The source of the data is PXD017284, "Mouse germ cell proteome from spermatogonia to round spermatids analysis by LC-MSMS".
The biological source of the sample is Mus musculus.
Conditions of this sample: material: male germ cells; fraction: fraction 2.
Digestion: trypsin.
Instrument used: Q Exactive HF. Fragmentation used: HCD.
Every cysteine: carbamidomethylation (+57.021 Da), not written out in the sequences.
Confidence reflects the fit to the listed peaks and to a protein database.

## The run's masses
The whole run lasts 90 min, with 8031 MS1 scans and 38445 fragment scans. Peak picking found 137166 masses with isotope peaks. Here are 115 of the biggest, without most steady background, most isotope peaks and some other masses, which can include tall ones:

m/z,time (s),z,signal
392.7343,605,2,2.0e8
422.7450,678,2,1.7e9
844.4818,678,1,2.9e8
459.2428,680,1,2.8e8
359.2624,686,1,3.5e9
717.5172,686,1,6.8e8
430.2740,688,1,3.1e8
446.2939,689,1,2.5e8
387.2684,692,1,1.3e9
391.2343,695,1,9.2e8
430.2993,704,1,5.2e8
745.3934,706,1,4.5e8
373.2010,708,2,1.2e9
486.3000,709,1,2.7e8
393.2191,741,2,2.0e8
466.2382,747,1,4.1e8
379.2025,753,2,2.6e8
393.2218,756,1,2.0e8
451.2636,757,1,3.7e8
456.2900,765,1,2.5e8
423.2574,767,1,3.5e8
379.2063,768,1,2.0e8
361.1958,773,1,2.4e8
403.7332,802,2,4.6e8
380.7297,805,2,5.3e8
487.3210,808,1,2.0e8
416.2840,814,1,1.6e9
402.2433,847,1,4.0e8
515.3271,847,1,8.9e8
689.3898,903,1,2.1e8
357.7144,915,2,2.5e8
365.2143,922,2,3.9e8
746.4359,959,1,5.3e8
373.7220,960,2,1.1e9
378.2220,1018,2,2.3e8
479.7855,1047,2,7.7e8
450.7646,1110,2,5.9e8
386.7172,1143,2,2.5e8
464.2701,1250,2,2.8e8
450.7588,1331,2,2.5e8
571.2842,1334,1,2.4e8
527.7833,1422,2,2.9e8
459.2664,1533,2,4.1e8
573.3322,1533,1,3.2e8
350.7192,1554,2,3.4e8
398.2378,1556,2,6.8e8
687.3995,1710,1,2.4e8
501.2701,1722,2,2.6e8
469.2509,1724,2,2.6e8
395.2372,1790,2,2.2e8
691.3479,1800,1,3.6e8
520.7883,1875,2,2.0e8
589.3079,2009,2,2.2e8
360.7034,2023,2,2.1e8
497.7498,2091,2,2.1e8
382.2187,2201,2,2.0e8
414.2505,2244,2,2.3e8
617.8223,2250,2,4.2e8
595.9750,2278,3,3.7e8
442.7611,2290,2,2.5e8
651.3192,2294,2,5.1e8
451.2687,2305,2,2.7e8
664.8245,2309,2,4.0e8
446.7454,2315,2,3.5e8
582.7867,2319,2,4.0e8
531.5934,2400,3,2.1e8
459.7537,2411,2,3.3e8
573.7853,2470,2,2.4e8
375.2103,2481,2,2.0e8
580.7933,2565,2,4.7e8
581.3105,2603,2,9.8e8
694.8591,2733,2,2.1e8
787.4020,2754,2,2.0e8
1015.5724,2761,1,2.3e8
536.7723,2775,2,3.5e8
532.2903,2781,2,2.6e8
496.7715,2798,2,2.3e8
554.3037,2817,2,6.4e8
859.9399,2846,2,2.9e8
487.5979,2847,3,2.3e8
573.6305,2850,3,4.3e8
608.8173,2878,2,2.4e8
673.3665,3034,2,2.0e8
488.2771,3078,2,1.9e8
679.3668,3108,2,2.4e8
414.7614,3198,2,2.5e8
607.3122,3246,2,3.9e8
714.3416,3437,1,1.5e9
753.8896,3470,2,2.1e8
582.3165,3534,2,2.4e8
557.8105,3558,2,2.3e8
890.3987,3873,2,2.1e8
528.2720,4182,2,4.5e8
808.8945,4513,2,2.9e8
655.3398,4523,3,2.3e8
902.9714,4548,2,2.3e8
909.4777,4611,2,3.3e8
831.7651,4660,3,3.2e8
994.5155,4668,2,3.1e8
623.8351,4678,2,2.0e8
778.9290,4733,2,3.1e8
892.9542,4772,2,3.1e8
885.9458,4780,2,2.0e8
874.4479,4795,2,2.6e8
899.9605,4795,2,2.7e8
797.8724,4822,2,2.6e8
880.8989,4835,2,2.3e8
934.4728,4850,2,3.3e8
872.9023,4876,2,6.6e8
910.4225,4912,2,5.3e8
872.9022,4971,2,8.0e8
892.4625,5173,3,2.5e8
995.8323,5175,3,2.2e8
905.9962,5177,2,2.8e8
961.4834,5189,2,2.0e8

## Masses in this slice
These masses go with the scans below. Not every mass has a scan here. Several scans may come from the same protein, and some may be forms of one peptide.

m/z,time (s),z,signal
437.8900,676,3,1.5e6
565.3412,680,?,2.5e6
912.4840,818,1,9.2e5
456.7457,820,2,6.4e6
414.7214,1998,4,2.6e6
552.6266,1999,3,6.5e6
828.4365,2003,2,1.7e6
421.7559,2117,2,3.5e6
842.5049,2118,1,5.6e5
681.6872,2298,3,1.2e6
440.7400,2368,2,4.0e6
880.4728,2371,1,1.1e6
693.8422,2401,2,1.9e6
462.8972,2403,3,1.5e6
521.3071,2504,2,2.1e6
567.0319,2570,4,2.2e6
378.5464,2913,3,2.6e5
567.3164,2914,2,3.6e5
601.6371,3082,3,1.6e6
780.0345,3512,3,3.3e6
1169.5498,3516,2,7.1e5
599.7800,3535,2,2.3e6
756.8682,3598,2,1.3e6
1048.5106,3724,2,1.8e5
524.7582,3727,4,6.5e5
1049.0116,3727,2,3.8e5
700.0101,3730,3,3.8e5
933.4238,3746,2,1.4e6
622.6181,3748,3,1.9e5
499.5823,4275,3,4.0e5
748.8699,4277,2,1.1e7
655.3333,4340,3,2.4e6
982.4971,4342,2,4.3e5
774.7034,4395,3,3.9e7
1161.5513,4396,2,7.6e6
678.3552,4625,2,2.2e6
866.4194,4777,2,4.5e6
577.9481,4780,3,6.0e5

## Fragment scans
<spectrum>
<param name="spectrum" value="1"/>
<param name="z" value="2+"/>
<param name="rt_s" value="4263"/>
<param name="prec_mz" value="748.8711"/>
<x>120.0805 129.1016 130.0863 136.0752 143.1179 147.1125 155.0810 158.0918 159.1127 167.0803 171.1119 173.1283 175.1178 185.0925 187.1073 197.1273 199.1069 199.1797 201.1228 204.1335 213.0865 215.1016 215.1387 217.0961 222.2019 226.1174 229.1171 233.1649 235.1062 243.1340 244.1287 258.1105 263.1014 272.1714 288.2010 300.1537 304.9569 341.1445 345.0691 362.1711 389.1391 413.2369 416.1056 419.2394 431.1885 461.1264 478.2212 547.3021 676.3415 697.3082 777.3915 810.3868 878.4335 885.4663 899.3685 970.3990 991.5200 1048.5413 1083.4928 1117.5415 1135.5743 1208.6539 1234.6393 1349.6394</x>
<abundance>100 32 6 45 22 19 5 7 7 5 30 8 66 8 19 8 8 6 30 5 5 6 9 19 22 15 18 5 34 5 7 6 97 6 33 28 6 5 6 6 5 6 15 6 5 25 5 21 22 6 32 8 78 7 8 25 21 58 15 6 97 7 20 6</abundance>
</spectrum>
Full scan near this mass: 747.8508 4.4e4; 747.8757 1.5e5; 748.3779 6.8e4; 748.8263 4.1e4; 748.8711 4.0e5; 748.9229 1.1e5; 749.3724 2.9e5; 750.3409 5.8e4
Possible peptides:
1. FDVSGLTTEQMLR, probability 99%
Source protein: Exopolyphosphatase PRUNE1 (Prune1, Q8BIW1)
Fragment matches: 120.0805 imm(F), 143.1179 internal GL-CO, 158.0918 y1-NH3, 159.1127 internal VS-CO, 171.1119 internal GL, 175.1178 y1, 187.1073 internal VS, 197.1273 internal LT-H2O, 215.1016 internal DV, 215.1387 internal LT, 226.1174 internal VSG-H2O, 235.1062 a2, 244.1287 internal VSG, 263.1014 b2, 288.2010 y2, 362.1711 b3, 419.2394 y3, 431.1885 b4-H2O, 547.3021 y4, 676.3415 y5, 777.3915 y6, 878.4335 y7, 991.5200 y8, 1048.5413 y9, 1135.5743 y10, 1234.6393 y11

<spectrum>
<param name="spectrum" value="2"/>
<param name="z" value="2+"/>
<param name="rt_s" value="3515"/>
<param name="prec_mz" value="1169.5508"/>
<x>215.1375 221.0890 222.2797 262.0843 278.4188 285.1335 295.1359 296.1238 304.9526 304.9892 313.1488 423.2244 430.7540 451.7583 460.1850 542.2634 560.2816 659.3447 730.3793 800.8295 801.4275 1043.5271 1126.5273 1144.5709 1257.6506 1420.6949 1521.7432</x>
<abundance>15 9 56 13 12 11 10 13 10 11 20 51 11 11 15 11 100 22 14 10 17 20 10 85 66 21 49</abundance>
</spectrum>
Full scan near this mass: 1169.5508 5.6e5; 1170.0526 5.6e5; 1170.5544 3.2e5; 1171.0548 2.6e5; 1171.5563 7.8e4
Possible peptides:
1. ELDPTNM[+15.9949]TYITNQAAVHFEK, probability 99%
Source protein: Stress-induced-phosphoprotein 1 (Stip1, Q60864)
Fragment matches: 215.1375 a2, 262.0843 internal NM[+15.9949], 285.1335 internal HF, 313.1488 internal PTN, 423.2244 y3, 460.1850 internal PTNM[+15.9949], 542.2634 y4-H2O, 560.2816 y4, 659.3447 y5, 730.3793 y6, 801.4275 y7, 1043.5271 y9, 1144.5709 y10, 1257.6506 y11, 1420.6949 y12, 1521.7432 y13

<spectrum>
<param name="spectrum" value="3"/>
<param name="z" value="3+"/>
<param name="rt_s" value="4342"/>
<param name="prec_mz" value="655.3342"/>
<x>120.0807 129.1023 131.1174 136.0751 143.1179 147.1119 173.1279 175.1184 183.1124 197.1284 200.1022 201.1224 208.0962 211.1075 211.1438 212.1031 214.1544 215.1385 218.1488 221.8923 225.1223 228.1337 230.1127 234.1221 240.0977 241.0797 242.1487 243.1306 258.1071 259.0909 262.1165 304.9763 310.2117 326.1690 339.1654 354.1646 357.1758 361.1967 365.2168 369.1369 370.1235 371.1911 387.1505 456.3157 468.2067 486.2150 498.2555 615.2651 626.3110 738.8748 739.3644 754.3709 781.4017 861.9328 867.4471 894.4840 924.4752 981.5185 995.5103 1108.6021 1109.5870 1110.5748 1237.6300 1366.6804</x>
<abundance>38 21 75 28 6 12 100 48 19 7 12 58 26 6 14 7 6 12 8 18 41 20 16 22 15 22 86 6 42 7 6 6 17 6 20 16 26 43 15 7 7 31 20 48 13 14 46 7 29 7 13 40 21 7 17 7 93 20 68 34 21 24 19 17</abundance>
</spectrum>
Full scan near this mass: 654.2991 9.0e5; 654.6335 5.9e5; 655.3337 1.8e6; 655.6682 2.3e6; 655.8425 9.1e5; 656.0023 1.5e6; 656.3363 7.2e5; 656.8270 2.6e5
Possible peptides:
1. LQEVQEELAGLQQHWR, probability 99%
Source protein: CAP-Gly domain-containing linker protein 2 (Clip2, Q9Z0H8)
Fragment matches: 175.1184 y1, 214.1544 a2, 215.1385 internal EL-CO, 225.1223 b2-NH3, 228.1337 internal VQ, 230.1127 internal QE-CO, 240.0977 internal QE-H2O, 241.0797 internal EE-H2O, 242.1487 b2, 243.1306 internal EL, 258.1071 internal QE, 259.0909 internal EE, 339.1654 internal QEV-H2O, 354.1646 b3-NH3, 357.1758 internal QEV, 361.1967 y2, 369.1369 internal QEE-H2O, 371.1911 b3, 387.1505 internal QEE, 486.2150 internal EVQE, 498.2555 y3, 626.3110 y4, 738.8748 y12-H2O++, 739.3644 y12-NH3++, 754.3709 y5, 861.9328 y14++, 867.4471 y6, 924.4752 y7, 995.5103 y8, 1108.6021 y9, 1237.6300 y10, 1366.6804 y11
Likely also present: SLESLDTSLFAK/2 at m/z 655.84, with 147.1119 y1, 201.1224 b2, 218.1488 y2, 365.2168 y3, 781.4017 y7, 894.4840 y8, 981.5185 y9

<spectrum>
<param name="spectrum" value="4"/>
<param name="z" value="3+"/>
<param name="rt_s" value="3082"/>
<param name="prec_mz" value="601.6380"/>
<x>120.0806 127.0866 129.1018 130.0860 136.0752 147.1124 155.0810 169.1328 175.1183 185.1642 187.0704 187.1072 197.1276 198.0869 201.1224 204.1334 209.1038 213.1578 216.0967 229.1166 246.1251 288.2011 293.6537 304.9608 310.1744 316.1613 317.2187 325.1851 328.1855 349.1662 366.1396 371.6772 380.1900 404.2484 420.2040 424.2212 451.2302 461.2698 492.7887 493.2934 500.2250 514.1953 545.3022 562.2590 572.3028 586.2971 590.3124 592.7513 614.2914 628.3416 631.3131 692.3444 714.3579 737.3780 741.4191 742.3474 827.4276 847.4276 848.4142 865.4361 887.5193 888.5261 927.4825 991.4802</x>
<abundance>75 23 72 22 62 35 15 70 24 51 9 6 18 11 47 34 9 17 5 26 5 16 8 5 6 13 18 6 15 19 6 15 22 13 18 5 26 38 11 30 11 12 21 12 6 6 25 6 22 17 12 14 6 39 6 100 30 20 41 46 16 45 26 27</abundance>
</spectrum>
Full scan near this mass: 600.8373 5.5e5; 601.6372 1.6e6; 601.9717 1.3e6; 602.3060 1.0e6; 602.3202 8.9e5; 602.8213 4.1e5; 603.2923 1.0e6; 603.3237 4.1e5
Possible peptides:
1. LEHAYQPVQFEGSLGK, probability 99%
Source protein: Protein PAT1 homolog 1 (Patl1, Q3TC46)
Fragment matches: 120.0806 imm(F), 129.1018 y1-H2O, 130.0860 y1-NH3, 136.0752 imm(Y), 147.1124 y1, 169.1328 internal PV-CO, 187.0704 internal EG, 187.1072 y2-NH3, 197.1276 internal PV, 201.1224 internal SL, 204.1334 y2, 209.1038 internal HA, 317.2187 y3, 325.1851 internal QPV, 371.6772 b6++, 380.1900 b3, 404.2484 y4, 420.2040 b7++, 424.2212 y8-H2O++, 451.2302 b4, 461.2698 y5, 500.2250 internal HAYQ, 572.3028 y6-H2O, 586.2971 a5, 590.3124 y6, 614.2914 b5, 714.3579 a6, 737.3780 y7, 742.3474 b6, 847.4276 y8-H2O, 848.4142 y8-NH3, 865.4361 y8

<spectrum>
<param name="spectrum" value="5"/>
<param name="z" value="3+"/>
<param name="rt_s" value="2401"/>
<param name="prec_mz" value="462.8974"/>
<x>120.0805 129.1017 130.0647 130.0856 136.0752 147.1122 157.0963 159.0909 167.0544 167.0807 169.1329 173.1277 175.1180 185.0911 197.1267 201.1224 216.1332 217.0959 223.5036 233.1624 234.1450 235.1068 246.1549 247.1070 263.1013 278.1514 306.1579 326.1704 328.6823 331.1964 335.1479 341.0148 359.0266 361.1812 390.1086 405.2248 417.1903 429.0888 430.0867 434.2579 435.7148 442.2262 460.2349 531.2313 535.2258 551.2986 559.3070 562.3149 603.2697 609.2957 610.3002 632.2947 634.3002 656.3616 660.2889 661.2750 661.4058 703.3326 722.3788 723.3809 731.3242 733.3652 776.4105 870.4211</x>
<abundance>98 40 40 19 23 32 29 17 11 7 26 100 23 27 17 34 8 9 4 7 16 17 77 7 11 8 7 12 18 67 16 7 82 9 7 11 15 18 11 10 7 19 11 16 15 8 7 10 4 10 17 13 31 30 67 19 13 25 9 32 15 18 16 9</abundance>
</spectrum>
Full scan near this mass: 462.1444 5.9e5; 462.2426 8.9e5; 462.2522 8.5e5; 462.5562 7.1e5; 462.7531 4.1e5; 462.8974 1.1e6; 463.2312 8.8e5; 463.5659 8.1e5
Possible peptides:
1. RMEWGAPVEPSK, probability 99%
Source protein: Eukaryotic peptide chain release factor GTP-binding subunit ERF3B (Gspt2, Q149F3)
Fragment matches: 129.1017 y1-H2O, 130.0856 y1-NH3, 147.1122 y1, 157.0963 y3-H2O++, 159.0909 imm(W), 216.1332 y2-H2O, 234.1450 y2, 326.1704 internal PVE, 328.6823 y6++, 331.1964 y3, 417.1903 b3, 442.2262 y4-H2O, 460.2349 y4, 559.3070 y5, 603.2697 b4, 632.2947 a5, 656.3616 y6, 660.2889 b5, 703.3326 a6, 731.3242 b6

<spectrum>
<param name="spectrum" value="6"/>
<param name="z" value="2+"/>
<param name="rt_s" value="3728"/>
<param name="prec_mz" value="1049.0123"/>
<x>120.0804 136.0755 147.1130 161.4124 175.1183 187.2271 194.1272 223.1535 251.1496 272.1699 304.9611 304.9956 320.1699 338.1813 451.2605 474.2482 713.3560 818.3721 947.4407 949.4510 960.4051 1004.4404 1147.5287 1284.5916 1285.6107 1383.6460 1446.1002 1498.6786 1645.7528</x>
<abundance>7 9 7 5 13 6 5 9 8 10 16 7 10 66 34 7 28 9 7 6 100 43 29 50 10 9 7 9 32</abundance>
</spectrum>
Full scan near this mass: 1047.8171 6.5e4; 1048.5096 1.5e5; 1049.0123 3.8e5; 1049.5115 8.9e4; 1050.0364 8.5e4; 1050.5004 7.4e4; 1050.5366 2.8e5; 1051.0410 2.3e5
Possible peptides:
1. VTHLFDVHSLEQSEMAPR as its M+1 isotope, probability 99%
Source protein: Ubiquitin carboxyl-terminal hydrolase 30 (Usp30, A0A0G2JDF7)
Fragment matches: 120.0804 imm(F), 175.1183 y1, 223.1535 internal HL-CO, 251.1496 internal HL, 272.1699 y2, 320.1699 b3-H2O, 338.1813 b3, 451.2605 b4, 474.2482 y4, 713.3560 b6, 818.3721 y7, 947.4407 y8, 1147.5287 y10, 1284.5916 y11, 1383.6460 y12, 1498.6786 y13, 1645.7528 y14

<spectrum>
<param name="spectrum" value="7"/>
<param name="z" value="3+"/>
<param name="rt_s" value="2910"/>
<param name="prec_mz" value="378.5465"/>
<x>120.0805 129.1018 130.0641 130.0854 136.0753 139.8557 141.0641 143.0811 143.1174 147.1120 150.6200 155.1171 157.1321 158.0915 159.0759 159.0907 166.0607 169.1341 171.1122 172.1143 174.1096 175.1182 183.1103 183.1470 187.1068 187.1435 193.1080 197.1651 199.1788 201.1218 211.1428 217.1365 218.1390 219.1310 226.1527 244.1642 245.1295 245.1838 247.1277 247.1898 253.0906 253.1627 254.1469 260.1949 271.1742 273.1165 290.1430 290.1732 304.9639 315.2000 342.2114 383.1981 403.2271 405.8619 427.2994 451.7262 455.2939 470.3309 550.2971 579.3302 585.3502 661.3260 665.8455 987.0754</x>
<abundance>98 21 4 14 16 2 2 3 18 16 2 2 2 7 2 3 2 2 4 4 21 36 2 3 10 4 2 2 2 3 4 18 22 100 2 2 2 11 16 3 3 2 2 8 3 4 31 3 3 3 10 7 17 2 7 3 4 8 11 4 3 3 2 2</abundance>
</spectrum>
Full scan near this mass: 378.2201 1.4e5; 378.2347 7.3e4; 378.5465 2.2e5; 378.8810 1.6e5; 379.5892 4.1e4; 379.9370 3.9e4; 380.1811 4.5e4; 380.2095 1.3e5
Possible peptides:
1. KAAALEFLN[+0.9840]R, probability 99%
Source protein: Stress-induced-phosphoprotein 1 (Stip1, Q60864)
Fragment matches: 120.0805 imm(F), 158.0915 y1-NH3, 175.1182 y1, 183.1103 b2-NH3, 253.1627 b3-H2O, 254.1469 b3-NH3, 271.1742 b3, 273.1165 y2-NH3, 290.1430 y2, 342.2114 b4, 403.2271 y3, 427.2994 a5, 455.2939 b5, 550.2971 y4, 661.3260 y5-H2O

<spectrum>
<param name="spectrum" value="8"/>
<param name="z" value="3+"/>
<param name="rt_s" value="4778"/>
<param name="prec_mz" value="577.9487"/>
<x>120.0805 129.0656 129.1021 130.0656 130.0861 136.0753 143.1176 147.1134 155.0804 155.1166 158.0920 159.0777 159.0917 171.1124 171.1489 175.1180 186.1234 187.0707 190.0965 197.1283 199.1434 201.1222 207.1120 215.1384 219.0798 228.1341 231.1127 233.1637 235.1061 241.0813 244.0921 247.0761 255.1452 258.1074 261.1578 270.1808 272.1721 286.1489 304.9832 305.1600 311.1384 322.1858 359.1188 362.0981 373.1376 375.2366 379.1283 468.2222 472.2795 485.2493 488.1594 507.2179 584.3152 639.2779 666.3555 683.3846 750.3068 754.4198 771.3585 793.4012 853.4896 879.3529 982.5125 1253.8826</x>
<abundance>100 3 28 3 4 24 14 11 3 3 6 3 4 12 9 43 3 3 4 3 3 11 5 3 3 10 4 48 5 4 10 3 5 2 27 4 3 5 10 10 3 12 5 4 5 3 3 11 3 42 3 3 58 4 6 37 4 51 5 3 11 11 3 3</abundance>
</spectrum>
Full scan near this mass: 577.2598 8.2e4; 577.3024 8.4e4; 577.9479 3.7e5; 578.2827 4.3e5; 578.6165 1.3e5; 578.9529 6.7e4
Possible peptides:
1. LFMDDQEVAVVYFR, probability 99%
Source protein: Glutathione synthetase (Gss, P51855)
Fragment matches: 120.0805 imm(F), 136.0753 imm(Y), 143.1176 internal VA-CO, 158.0920 y1-NH3, 171.1124 internal VA, 171.1489 internal VV-CO, 175.1180 y1, 199.1434 internal VV, 233.1637 a2, 244.0921 internal DQ, 258.1074 internal QE, 261.1578 b2, 270.1808 internal VAV, 305.1600 y2-NH3, 311.1384 internal YF, 322.1858 y2, 359.1188 internal DDQ, 362.0981 internal MDD, 468.2222 y3-NH3, 485.2493 y3, 488.1594 internal DDQE, 584.3152 y4, 666.3555 y5-NH3, 683.3846 y5, 750.3068 b6, 754.4198 y6, 853.4896 y7, 879.3529 b7

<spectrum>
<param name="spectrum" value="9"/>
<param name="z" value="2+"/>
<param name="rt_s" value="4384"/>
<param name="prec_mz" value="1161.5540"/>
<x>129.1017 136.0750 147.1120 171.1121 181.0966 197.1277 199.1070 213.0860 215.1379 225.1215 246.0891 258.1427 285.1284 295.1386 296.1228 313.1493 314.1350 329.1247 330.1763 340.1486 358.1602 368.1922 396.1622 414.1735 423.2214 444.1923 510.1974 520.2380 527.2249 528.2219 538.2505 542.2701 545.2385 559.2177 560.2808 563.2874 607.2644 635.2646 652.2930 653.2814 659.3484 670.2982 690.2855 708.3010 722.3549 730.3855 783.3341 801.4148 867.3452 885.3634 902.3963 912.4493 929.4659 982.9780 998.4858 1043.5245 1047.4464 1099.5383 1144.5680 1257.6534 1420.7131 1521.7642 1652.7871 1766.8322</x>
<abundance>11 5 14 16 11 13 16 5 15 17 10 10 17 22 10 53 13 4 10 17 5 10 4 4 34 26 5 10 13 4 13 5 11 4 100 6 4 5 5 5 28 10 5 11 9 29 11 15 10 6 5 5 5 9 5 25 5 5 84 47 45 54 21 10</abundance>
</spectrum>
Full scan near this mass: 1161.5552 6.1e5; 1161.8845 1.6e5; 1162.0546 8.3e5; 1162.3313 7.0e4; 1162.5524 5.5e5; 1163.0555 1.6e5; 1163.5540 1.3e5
Compared with scan 2, the neutral mass is about 15.99 Da lighter. Shared peaks include that scan's y5, y6, y7, y9, y10, y11, y12 and y13.
Possible peptides:
1. ELDPTNMTYITNQAAVHFEK, probability 99%
Source protein: Stress-induced-phosphoprotein 1 (Stip1, Q60864)
Fragment matches: 129.1017 y1-H2O, 136.0750 imm(Y), 147.1120 y1, 171.1121 internal AV, 181.0966 internal PT-H2O, 199.1070 internal PT, 213.0860 internal DP, 215.1379 a2, 225.1215 b2-H2O, 246.0891 internal NM, 258.1427 y2-H2O, 295.1386 internal PTN-H2O, 296.1228 internal DPT-H2O, 313.1493 internal PTN, 314.1350 internal DPT, 340.1486 b3-H2O, 358.1602 b3, 396.1622 internal HFE-H2O, 414.1735 internal HFE, 423.2214 y3, 444.1923 internal PTNM, 510.1974 internal NMTY, 538.2505 b5-H2O, 542.2701 y4-H2O, 545.2385 internal PTNMT, 560.2808 y4, 652.2930 b6-H2O, 653.2814 b6-NH3, 659.3484 y5, 670.2982 b6, 708.3010 internal PTNMTY, 730.3855 y6, 783.3341 b7-H2O, 801.4148 y7, 885.3634 b8-NH3, 902.3963 b8, 912.4493 y8-NH3, 982.9780 y17++, 1043.5245 y9, 1047.4464 b9-H2O, 1144.5680 y10, 1257.6534 y11, 1420.7131 y12, 1521.7642 y13, 1652.7871 y14, 1766.8322 y15

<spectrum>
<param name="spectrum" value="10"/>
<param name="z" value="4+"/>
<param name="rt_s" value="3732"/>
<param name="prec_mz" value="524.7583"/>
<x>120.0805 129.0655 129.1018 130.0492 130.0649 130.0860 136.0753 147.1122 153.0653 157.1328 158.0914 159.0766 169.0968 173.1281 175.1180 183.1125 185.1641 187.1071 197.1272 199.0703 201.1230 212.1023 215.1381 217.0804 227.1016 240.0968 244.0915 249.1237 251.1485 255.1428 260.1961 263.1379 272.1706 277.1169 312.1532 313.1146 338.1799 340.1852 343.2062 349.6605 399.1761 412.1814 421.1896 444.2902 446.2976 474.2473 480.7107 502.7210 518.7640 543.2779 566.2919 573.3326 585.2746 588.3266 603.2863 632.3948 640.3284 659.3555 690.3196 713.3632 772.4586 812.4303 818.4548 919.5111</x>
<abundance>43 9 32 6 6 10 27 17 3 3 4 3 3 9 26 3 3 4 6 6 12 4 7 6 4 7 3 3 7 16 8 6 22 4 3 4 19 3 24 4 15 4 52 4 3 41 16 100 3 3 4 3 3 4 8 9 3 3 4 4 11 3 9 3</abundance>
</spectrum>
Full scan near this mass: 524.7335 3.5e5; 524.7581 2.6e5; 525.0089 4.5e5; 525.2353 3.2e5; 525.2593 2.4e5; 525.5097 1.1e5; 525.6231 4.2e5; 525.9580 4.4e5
Possible peptides:
1. VTHLFDVHSLEQSEMAPR, probability 99%
Source protein: Ubiquitin carboxyl-terminal hydrolase 30 (Usp30, A0A0G2JDF7)
Fragment matches: 120.0805 imm(F), 158.0914 y1-NH3, 173.1281 a2, 175.1180 y1, 183.1125 b2-H2O, 201.1230 b2, 255.1428 y2-NH3, 272.1706 y2, 338.1799 b3, 343.2062 y3, 474.2473 y4, 518.7640 b9++, 566.2919 b10-H2O++, 585.2746 b15+++, 603.2863 y5, 690.3196 y6, 713.3632 b6, 812.4303 b7

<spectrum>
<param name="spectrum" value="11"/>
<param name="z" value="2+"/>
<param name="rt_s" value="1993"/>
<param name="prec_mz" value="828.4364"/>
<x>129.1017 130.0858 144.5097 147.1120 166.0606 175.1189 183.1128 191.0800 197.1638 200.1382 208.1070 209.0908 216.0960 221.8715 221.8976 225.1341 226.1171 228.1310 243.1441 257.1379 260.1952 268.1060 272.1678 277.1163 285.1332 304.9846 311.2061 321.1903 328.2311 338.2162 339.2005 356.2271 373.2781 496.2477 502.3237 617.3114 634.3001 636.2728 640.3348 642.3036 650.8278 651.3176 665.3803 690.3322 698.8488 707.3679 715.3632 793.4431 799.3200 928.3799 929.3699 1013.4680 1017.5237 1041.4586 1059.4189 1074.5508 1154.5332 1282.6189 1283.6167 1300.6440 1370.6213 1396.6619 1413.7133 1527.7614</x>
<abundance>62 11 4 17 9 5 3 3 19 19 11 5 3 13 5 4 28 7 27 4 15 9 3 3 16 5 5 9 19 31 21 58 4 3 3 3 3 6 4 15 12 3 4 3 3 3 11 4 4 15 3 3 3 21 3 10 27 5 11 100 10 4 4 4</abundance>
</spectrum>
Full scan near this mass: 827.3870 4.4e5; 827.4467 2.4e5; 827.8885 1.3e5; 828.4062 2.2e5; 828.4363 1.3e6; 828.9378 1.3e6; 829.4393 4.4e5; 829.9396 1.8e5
Possible peptides:
1. KNIPEGSHQYELLK, probability 99%
Source protein: MOB kinase activator 1A (Mob1a, Q921Y0) (or a close relative)
Fragment matches: 129.1017 y1-H2O, 130.0858 y1-NH3, 147.1120 y1, 200.1382 internal NI-CO, 225.1341 b2-H2O, 226.1171 b2-NH3, 228.1310 internal NI, 243.1441 b2, 260.1952 y2, 328.2311 a3, 338.2162 b3-H2O, 339.2005 b3-NH3, 356.2271 b3, 373.2781 y3, 496.2477 b9++, 502.3237 y4, 636.2728 internal PEGSHQ, 642.3036 b11++, 650.8278 y11++, 665.3803 y5, 690.3322 b12-NH3++, 698.8488 b12++, 707.3679 y12++, 793.4431 y6, 1017.5237 y8, 1074.5508 y9, 1154.5332 b10, 1282.6189 y11-H2O, 1283.6167 b11, 1300.6440 y11, 1396.6619 b12, 1413.7133 y12, 1527.7614 y13

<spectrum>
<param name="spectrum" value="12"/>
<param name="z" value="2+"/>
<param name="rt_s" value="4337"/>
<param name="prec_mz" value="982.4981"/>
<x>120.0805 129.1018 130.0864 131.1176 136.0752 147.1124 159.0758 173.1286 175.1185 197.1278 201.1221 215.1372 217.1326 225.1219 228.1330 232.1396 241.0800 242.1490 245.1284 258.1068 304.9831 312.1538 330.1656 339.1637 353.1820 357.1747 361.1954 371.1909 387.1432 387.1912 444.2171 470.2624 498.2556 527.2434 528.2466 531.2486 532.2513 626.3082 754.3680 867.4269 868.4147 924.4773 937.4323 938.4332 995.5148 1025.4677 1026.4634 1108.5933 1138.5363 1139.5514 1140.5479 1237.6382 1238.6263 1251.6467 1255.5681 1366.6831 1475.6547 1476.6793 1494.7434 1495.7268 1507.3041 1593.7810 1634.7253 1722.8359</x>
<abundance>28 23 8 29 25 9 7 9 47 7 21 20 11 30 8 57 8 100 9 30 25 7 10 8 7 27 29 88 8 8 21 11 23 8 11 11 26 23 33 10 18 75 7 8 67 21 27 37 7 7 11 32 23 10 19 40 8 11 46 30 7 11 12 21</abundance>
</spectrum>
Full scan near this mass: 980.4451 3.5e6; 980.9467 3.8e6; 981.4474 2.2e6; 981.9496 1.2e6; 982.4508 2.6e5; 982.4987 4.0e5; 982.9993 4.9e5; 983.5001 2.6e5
Same neutral mass as scan 3, at another charge and at about the same time. Recurring here: that scan's y3, y4, y5, y7, y8, y9, y10 and y11.
Possible peptides:
1. LQEVQEELAGLQQHWR, probability 99%
Source protein: CAP-Gly domain-containing linker protein 2 (Clip2, Q9Z0H8)
Fragment matches: 175.1185 y1, 225.1219 b2-NH3, 228.1330 internal VQ, 242.1490 b2, 258.1068 internal QE, 339.1637 internal QEV-H2O, 353.1820 b3-H2O, 357.1747 internal QEV, 361.1954 y2, 371.1909 b3, 470.2624 b4, 498.2556 y3, 626.3082 y4, 754.3680 y5, 924.4773 y7, 995.5148 y8, 1108.5933 y9, 1237.6382 y10, 1366.6831 y11, 1494.7434 y12, 1722.8359 y14

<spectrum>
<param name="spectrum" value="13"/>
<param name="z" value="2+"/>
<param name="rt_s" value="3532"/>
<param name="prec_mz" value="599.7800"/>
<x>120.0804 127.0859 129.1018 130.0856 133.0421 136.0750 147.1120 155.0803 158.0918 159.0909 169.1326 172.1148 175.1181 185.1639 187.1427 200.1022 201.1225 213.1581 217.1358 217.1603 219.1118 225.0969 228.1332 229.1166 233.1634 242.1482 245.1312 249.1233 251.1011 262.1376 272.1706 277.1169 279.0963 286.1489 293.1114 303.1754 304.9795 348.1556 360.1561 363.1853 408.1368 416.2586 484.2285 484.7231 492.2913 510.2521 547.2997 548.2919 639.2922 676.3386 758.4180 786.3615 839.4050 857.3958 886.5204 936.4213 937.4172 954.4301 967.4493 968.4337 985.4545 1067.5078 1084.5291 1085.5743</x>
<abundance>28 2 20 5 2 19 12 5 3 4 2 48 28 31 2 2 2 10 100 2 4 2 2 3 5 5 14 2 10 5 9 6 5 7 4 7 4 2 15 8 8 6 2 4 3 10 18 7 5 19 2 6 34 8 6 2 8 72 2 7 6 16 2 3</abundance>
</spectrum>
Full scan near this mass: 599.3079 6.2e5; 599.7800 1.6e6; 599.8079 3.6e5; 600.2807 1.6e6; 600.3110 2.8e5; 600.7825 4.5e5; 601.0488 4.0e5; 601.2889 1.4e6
Possible peptides:
1. MLDYEMLQR, probability 99%
Source protein: CAP-Gly domain-containing linker protein 2 (Clip2, Q9Z0H8)
Fragment matches: 136.0750 imm(Y), 158.0918 y1-NH3, 175.1181 y1, 201.1225 internal LD-CO, 217.1358 a2, 229.1166 internal LD, 242.1482 internal LQ, 245.1312 b2, 251.1011 internal DY-CO, 279.0963 internal DY, 286.1489 y2-NH3, 293.1114 internal YE, 303.1754 y2, 360.1561 b3, 408.1368 internal DYE, 416.2586 y3, 547.2997 y4, 676.3386 y5, 839.4050 y6, 936.4213 y7-H2O, 954.4301 y7, 1067.5078 y8

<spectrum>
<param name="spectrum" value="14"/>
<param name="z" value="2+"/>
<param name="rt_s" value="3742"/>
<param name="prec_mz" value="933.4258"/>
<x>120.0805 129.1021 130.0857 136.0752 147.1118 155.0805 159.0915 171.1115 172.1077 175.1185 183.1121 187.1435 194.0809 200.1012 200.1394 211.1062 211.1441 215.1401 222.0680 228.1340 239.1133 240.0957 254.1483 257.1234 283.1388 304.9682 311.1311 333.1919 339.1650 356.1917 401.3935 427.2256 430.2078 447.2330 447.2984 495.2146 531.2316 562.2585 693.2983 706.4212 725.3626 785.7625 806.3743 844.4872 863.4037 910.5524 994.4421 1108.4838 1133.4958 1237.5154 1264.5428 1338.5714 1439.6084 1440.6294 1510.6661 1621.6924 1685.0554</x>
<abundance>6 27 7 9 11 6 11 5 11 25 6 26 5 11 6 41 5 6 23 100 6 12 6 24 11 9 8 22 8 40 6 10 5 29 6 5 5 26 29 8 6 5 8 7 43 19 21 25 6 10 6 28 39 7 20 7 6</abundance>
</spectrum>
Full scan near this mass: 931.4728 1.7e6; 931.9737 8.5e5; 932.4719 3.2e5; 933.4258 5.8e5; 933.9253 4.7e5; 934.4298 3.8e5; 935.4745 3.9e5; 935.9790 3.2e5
Possible peptides:
1. VQQATTENMGLMDNWK, probability 99%
Source protein: CAP-Gly domain-containing linker protein 2 (Clip2, Q9Z0H8)
Fragment matches: 129.1021 y1-H2O, 130.0857 y1-NH3, 147.1118 y1, 159.0915 imm(W), 171.1115 internal GL, 172.1077 internal QA-CO, 200.1012 internal QA, 200.1394 a2, 211.1062 b2-NH3, 228.1340 b2, 257.1234 internal QQ, 333.1919 y2, 339.1650 b3-NH3, 356.1917 b3, 427.2256 b4, 430.2078 y3-NH3, 447.2330 y3, 562.2585 y4, 693.2983 y5, 806.3743 y6, 863.4037 y7, 994.4421 y8, 1108.4838 y9, 1237.5154 y10, 1338.5714 y11, 1439.6084 y12, 1510.6661 y13, 1621.6924 y14-NH3

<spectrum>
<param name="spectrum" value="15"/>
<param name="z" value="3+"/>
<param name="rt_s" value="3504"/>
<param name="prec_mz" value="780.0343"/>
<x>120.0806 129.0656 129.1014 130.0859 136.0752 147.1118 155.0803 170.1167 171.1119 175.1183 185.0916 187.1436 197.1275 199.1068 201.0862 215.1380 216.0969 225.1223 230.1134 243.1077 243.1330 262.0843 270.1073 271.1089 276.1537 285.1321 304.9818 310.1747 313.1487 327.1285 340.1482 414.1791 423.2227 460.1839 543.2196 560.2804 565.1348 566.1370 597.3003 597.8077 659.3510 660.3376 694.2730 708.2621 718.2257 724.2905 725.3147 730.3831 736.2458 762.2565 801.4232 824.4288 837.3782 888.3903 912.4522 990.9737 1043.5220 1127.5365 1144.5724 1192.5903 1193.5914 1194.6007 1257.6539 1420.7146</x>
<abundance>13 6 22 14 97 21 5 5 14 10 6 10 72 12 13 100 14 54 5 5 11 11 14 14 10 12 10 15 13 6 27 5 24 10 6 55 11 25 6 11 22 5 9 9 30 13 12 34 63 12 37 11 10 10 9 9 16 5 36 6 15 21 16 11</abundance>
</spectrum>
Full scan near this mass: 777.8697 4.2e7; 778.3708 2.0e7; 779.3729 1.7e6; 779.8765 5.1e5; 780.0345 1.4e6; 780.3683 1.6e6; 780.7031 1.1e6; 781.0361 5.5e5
The same neutral mass as scan 2, in a different charge state and at about the same time. The peaks in common include scan 2's y4, y5, y6, y7, y9, y10, y11 and y12.
Possible peptides:
1. ELDPTNM[+15.9949]TYITNQAAVHFEK, probability 99%
Source protein: Stress-induced-phosphoprotein 1 (Stip1, Q60864)
Fragment matches: 120.0806 imm(F), 129.1014 y1-H2O, 130.0859 y1-NH3, 136.0752 imm(Y), 147.1118 y1, 171.1119 internal AV, 199.1068 internal PT, 215.1380 a2, 216.0969 internal TN, 225.1223 b2-H2O, 243.1077 internal NQ, 243.1330 b2, 262.0843 internal NM[+15.9949], 276.1537 y2, 285.1321 internal HF, 313.1487 internal PTN, 340.1482 b3-H2O, 423.2227 y3, 460.1839 internal PTNM[+15.9949], 560.2804 y4, 659.3510 y5, 724.2905 internal PTNM[+15.9949]TY, 730.3831 y6, 801.4232 y7, 912.4522 y8-NH3, 990.9737 y17++, 1043.5220 y9, 1127.5365 y10-NH3, 1144.5724 y10, 1257.6539 y11, 1420.7146 y12

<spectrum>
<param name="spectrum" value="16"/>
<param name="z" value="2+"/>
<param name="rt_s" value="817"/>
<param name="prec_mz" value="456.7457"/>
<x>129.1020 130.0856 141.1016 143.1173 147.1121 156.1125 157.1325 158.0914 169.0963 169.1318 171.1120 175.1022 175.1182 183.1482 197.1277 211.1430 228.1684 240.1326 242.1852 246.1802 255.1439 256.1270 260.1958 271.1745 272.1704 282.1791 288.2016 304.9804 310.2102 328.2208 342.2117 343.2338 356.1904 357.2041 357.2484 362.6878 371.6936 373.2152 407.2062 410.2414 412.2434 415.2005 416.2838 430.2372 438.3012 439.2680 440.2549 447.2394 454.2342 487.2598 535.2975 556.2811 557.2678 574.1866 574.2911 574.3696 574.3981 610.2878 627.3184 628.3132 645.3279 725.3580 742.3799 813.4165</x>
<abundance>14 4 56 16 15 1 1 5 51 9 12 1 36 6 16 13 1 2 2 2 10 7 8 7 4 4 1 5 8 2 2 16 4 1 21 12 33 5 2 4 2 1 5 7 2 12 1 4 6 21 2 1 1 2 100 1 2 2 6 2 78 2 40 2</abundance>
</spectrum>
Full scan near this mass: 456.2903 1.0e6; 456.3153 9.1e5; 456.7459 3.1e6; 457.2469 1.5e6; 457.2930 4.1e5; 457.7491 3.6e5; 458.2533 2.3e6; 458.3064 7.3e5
Possible peptides:
1. VAPASGGPTR, probability 98%
Source protein: Solute carrier family 4 (anion exchanger), member 1, adaptor protein (Slc4a1ap, E9PX68)
Fragment matches: 141.1016 internal AP-CO, 143.1173 a2, 158.0914 y1-NH3, 169.0963 internal AP, 171.1120 b2, 175.1182 y1, 240.1326 internal APA, 256.1270 internal PAS, 356.1904 y3-NH3, 362.6878 y8-H2O++, 371.6936 y8++, 373.2152 y3, 430.2372 y4, 487.2598 y5, 556.2811 y6-H2O, 557.2678 y6-NH3, 574.2911 y6, 627.3184 y7-H2O, 645.3279 y7, 725.3580 y8-NH3, 742.3799 y8, 813.4165 y9

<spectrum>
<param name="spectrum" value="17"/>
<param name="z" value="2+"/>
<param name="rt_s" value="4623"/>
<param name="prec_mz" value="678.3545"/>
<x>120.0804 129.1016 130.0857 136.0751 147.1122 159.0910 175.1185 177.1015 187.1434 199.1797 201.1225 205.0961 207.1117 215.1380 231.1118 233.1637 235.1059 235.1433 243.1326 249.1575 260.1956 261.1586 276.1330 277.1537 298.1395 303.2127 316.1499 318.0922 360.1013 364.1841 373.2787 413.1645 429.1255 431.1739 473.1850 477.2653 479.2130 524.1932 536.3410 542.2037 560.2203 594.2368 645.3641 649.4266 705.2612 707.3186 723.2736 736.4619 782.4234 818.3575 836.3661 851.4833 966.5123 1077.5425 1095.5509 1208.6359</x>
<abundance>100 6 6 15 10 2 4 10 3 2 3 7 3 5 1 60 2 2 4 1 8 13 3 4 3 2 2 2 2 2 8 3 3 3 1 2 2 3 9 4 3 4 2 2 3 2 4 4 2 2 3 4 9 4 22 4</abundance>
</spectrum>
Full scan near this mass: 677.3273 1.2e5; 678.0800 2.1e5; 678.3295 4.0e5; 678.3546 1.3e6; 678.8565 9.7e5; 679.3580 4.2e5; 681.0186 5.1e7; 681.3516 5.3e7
Possible peptides:
1. FLEDDSLYLLK, probability 99%
Source protein: GPI-specific phospholipase A2-like PGAP3 (Pgap3, A2A559)
Fragment matches: 120.0804 imm(F), 129.1016 y1-H2O, 130.0857 y1-NH3, 136.0751 imm(Y), 147.1122 y1, 201.1225 internal SL, 215.1380 internal LE-CO, 233.1637 a2, 243.1326 internal LE, 249.1575 internal LY-CO, 260.1956 y2, 261.1586 b2, 277.1537 internal LY, 298.1395 internal DSL-H2O, 316.1499 internal DSL, 318.0922 internal DDS, 360.1013 internal EDD, 364.1841 internal SLY, 373.2787 y3, 431.1739 internal DDSL, 473.1850 internal LEDD, 477.2653 internal SLYL, 479.2130 internal DSLY, 536.3410 y4, 649.4266 y5, 736.4619 y6, 851.4833 y7, 966.5123 y8, 1077.5425 y9-H2O, 1095.5509 y9, 1208.6359 y10

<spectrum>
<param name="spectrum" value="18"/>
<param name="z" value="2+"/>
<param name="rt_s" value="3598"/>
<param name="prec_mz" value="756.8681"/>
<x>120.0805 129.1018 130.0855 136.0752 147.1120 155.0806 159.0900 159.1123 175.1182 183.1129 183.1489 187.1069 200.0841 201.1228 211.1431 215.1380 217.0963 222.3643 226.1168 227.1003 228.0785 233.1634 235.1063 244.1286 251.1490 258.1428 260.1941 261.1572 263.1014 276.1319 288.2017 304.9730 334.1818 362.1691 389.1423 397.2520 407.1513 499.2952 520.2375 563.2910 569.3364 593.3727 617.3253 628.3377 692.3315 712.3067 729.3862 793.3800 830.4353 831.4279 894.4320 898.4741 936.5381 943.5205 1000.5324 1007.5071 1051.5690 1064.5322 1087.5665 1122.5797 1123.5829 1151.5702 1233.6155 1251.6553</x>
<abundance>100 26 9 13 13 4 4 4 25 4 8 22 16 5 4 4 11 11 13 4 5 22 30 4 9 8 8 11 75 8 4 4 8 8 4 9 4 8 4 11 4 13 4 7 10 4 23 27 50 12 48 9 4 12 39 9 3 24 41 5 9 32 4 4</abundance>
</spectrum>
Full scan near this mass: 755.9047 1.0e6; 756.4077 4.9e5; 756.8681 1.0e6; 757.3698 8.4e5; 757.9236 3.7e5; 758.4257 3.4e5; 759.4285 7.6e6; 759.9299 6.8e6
Compared with scan 1, this peptide measures about 15.99 Da heavier. Shared peaks include that scan's b2, b3, y1 and y2. Moved by the same mass: that scan's y4 to 563.2910, y5 to 692.3315, y6 to 793.3800, y7 to 894.4320, y8 to 1007.5071.
Possible peptides:
1. FDVSGLTTEQM[+15.9949]LR, probability 99%
Source protein: Exopolyphosphatase PRUNE1 (Prune1, Q8BIW1)
Fragment matches: 120.0805 imm(F), 159.1123 internal VS-CO, 175.1182 y1, 187.1069 internal VS, 215.1380 internal LT, 226.1168 internal VSG-H2O, 235.1063 a2, 244.1286 internal VSG, 258.1428 internal SGL, 263.1014 b2, 288.2017 y2, 362.1691 b3, 499.2952 y4-CH4SO, 563.2910 y4, 628.3377 y5-CH4SO, 692.3315 y5, 729.3862 y6-CH4SO, 793.3800 y6, 830.4353 y7-CH4SO, 894.4320 y7, 943.5205 y8-CH4SO, 1000.5324 y9-CH4SO, 1007.5071 y8, 1064.5322 y9, 1087.5665 y10-CH4SO, 1151.5702 y10, 1233.6155 y11-NH3

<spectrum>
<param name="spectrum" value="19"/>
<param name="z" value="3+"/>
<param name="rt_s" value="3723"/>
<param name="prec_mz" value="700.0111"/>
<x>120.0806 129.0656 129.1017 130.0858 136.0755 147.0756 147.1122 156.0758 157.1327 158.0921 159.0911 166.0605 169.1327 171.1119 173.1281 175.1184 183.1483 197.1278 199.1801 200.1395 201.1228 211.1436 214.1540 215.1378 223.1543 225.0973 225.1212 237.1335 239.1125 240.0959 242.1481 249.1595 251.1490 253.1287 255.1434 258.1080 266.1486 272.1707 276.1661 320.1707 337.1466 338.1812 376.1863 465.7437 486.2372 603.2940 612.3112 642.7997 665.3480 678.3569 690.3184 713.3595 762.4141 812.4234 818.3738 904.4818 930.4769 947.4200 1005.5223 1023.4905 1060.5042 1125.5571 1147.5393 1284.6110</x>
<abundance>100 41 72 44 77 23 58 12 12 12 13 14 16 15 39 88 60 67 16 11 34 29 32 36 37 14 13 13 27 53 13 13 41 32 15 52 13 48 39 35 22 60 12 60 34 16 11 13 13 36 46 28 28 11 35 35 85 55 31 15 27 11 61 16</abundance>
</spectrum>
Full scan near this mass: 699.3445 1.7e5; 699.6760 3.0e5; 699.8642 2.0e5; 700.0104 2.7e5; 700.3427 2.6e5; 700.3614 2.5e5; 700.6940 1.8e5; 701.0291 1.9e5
Possible peptides:
1. VTHLFDVHSLEQSEMAPR as its M+2 isotope, probability 99%
Source protein: Ubiquitin carboxyl-terminal hydrolase 30 (Usp30, A0A0G2JDF7)
Fragment matches: 120.0806 imm(F), 158.0921 y1-NH3, 173.1281 a2, 175.1184 y1, 201.1228 b2, 255.1434 y2-NH3, 272.1707 y2, 320.1707 b3-H2O, 337.1466 y6-NH3++, 338.1812 b3, 376.1863 internal LFD, 603.2940 y5, 642.7997 y11++, 690.3184 y6, 713.3595 b6, 812.4234 b7, 818.3738 y7, 947.4200 y8, 1060.5042 y9, 1147.5393 y10, 1284.6110 y11

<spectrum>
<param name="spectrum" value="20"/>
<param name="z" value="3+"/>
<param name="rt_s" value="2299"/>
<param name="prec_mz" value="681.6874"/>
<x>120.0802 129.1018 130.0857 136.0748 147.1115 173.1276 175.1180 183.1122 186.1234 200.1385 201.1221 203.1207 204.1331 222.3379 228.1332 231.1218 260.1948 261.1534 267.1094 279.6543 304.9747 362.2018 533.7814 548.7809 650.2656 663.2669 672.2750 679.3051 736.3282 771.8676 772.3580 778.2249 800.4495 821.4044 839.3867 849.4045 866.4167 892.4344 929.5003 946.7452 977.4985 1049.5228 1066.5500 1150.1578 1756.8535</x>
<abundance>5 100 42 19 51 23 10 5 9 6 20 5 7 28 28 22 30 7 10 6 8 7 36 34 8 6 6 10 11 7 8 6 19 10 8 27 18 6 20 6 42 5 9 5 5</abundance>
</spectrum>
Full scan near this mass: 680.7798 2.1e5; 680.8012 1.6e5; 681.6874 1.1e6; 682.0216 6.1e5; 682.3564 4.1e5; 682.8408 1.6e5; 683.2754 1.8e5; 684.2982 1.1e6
Possible peptides:
1. RTYEEGLKHEANNLQLK, probability 99%
Source protein: Stress-induced-phosphoprotein 1 (Stip1, Q60864)
Fragment matches: 129.1018 y1-H2O, 130.0857 y1-NH3, 136.0748 imm(Y), 147.1115 y1, 200.1385 internal NL-CO, 228.1332 internal NL, 260.1948 y2, 267.1094 internal HE, 533.7814 y9++, 548.7809 b9-H2O++, 679.3051 b5, 736.3282 b6, 771.8676 b13++, 800.4495 y7, 821.4044 a7, 849.4045 b7, 892.4344 b15++, 929.5003 y8, 977.4985 b8, 1049.5228 y9-NH3, 1066.5500 y9

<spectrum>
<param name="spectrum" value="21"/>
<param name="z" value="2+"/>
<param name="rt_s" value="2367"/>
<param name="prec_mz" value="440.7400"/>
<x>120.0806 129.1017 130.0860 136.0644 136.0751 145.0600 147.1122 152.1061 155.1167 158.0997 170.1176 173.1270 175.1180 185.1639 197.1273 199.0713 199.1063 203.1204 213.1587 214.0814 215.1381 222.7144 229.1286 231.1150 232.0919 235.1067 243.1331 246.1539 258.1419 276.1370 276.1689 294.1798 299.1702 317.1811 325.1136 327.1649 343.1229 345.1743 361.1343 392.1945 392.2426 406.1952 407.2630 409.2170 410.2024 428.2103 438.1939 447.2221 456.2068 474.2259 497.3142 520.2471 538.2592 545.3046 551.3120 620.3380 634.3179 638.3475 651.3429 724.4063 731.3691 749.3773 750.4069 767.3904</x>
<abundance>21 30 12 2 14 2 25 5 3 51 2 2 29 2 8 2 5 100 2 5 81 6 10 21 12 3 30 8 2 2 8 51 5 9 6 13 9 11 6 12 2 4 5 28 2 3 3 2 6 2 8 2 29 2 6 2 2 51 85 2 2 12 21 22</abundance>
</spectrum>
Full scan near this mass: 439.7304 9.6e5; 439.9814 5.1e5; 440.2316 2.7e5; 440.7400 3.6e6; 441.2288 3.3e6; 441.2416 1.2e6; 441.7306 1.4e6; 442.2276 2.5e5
Possible peptides:
1. LESGSIFK, probability 99%
Source protein: Eukaryotic peptide chain release factor GTP-binding subunit ERF3B (Gspt2, Q149F3)
Fragment matches: 120.0806 imm(F), 129.1017 y1-H2O, 130.0860 y1-NH3, 147.1122 y1, 214.0814 internal SGS-H2O, 215.1381 a2, 232.0919 internal SGS, 243.1331 b2, 258.1419 internal GSI, 276.1689 y2-H2O, 294.1798 y2, 345.1743 internal SGSI, 361.1343 internal ESGS, 407.2630 y3, 456.2068 b5-H2O, 551.3120 y5, 620.3380 y6-H2O, 638.3475 y6, 749.3773 y7-H2O, 767.3904 y7
Likely also present: MVLEYAR/2 at m/z 441.23, with 175.1180 y1, 231.1150 b2, 246.1539 y2, 409.2170 y3, 538.2592 y4, 651.3429 y5, 750.4069 y6

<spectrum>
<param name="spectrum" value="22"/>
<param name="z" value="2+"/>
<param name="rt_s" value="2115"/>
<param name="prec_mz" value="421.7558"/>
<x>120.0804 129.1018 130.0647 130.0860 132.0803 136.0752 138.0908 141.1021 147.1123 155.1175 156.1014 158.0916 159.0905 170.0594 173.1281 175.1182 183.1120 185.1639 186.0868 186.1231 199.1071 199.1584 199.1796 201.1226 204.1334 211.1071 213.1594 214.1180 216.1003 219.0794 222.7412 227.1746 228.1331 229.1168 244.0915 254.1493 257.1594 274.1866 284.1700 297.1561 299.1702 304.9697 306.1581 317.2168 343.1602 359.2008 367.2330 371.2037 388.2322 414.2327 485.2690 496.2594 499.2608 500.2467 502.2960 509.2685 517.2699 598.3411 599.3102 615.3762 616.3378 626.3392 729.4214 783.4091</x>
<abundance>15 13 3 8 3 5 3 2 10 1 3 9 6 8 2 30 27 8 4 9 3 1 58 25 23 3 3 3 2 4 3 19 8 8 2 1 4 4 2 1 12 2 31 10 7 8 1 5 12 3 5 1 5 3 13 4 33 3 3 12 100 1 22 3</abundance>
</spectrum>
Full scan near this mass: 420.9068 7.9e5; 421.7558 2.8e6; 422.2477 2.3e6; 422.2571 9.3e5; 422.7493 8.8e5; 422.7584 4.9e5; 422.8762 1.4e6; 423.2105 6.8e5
Possible peptides:
1. LLVENVR, probability 99%
Source protein: CAP-Gly domain-containing linker protein 2 (Clip2, Q9Z0H8)
Fragment matches: 158.0916 y1-NH3, 175.1182 y1, 185.1639 internal LV-CO, 186.1231 internal NV-CO, 199.1796 a2, 201.1226 internal VE-CO, 211.1071 internal VE-H2O, 213.1594 internal LV, 214.1180 internal NV, 227.1746 b2, 229.1168 internal VE, 244.0915 internal EN, 257.1594 y2-NH3, 274.1866 y2, 343.1602 internal VEN, 371.2037 y3-NH3, 388.2322 y3, 499.2608 y4-H2O, 500.2467 y4-NH3, 517.2699 y4, 599.3102 y5-NH3, 616.3378 y5, 729.4214 y6

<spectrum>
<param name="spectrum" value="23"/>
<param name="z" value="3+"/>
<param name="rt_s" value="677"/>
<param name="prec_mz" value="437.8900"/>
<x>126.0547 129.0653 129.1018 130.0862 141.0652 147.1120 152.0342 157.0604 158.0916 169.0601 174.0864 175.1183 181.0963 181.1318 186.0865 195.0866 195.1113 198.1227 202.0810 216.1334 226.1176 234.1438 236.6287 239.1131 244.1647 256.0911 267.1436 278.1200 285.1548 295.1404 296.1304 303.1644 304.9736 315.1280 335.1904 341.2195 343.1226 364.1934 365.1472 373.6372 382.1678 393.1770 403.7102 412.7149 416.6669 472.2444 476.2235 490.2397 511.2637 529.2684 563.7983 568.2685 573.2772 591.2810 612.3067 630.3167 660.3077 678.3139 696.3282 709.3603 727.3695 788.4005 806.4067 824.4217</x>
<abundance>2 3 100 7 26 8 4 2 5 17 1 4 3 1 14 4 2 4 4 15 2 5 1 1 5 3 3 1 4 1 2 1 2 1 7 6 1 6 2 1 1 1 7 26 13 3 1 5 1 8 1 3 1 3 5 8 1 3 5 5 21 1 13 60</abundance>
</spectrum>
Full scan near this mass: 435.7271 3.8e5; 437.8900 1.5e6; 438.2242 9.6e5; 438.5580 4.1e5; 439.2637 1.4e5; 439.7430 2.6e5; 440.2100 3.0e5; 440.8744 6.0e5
Possible peptides:
1. ANSSKPPTGHTSK, probability 99%
Source protein: Aurora kinase A (Aurka, P97477)
Fragment matches: 129.1018 y1-H2O, 130.0862 y1-NH3, 147.1120 y1, 158.0916 a2, 169.0601 b2-NH3, 174.0864 internal NS-CO, 186.0865 b2, 195.0866 internal GH, 195.1113 internal PP, 202.0810 internal NS, 216.1334 y2-H2O, 234.1438 y2, 236.6287 y4++, 239.1131 internal HT, 256.0911 b3-NH3, 285.1548 internal SSK-H2O, 303.1644 internal SSK, 335.1904 y3, 343.1226 b4-NH3, 403.7102 y8-H2O++, 412.7149 y8++, 472.2444 y4, 490.2397 internal PPTGH, 511.2637 y5-H2O, 529.2684 y5, 563.7983 y11++, 568.2685 b6-NH3, 591.2810 internal PPTGHT, 612.3067 y6-H2O, 630.3167 y6, 709.3603 y7-H2O, 727.3695 y7, 806.4067 y8-H2O, 824.4217 y8

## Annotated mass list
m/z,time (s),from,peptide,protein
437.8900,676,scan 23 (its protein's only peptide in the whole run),ANSSKPPTGHTSK,Aurka (rests on one peptide)
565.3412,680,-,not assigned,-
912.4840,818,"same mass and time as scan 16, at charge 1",VAPASGGPTR,Slc4a1ap
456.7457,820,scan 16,VAPASGGPTR,Slc4a1ap
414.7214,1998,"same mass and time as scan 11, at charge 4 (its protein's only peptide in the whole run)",KNIPEGSHQYELLK,Mob1a (or a close relative) (rests on one peptide)
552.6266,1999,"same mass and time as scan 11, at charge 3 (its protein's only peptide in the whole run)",KNIPEGSHQYELLK,Mob1a (or a close relative) (rests on one peptide)
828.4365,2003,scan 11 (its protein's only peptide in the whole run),KNIPEGSHQYELLK,Mob1a (or a close relative) (rests on one peptide)
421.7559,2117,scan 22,LLVENVR,Clip2
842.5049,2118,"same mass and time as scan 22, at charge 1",LLVENVR,Clip2
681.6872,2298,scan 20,RTYEEGLKHEANNLQLK,Stip1
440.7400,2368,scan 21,LESGSIFK,Gspt2
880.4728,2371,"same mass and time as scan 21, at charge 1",LESGSIFK,Gspt2
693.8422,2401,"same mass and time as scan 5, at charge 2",RMEWGAPVEPSK,Gspt2
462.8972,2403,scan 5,RMEWGAPVEPSK,Gspt2
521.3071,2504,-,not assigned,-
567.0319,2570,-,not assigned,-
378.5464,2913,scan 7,KAAALEFLN[+0.9840]R,Stip1
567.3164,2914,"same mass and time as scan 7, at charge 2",KAAALEFLN[+0.9840]R,Stip1
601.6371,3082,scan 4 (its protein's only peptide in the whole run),LEHAYQPVQFEGSLGK,Patl1 (rests on one peptide)
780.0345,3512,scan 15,ELDPTNM[+15.9949]TYITNQAAVHFEK,Stip1
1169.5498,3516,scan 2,ELDPTNM[+15.9949]TYITNQAAVHFEK,Stip1
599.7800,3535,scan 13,MLDYEMLQR,Clip2
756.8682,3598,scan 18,FDVSGLTTEQM[+15.9949]LR,Prune1
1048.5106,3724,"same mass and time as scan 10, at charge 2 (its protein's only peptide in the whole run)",VTHLFDVHSLEQSEMAPR,Usp30 (rests on one peptide)
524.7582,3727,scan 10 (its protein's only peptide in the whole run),VTHLFDVHSLEQSEMAPR,Usp30 (rests on one peptide)
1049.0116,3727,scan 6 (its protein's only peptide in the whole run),VTHLFDVHSLEQSEMAPR as its M+1 isotope,Usp30 (rests on one peptide)
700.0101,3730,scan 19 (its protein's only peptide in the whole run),VTHLFDVHSLEQSEMAPR as its M+2 isotope,Usp30 (rests on one peptide)
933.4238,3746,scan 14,VQQATTENMGLMDNWK,Clip2
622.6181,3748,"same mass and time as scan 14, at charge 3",VQQATTENMGLMDNWK,Clip2
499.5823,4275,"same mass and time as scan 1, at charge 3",FDVSGLTTEQMLR,Prune1
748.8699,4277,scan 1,FDVSGLTTEQMLR,Prune1
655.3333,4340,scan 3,LQEVQEELAGLQQHWR,Clip2
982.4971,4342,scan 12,LQEVQEELAGLQQHWR,Clip2
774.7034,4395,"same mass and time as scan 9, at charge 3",ELDPTNMTYITNQAAVHFEK,Stip1
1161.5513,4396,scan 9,ELDPTNMTYITNQAAVHFEK,Stip1
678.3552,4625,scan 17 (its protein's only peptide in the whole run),FLEDDSLYLLK,Pgap3 (rests on one peptide)
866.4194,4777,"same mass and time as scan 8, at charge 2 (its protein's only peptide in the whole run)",LFMDDQEVAVVYFR,Gss (rests on one peptide)
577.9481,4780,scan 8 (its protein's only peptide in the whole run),LFMDDQEVAVVYFR,Gss (rests on one peptide)

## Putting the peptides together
- Scans 2, 7, 9, 15 and 20: 3 peptides of Stress-induced-phosphoprotein 1 (Stip1, Q60864). These scans cover residues 78-87, 93-109 and 253-272 of its 543 residues.
- Scans 3, 12, 13, 14 and 22: 4 peptides of CAP-Gly domain-containing linker protein 2 (Clip2, Q9Z0H8). These scans cover residues 420-426, 600-615, 690-705 and 764-772 of its 1047 residues.
- Scans 5 and 21: 2 peptides of Eukaryotic peptide chain release factor GTP-binding subunit ERF3B (Gspt2, Q149F3). These scans cover residues 109-120 and 454-461 of its 632 residues.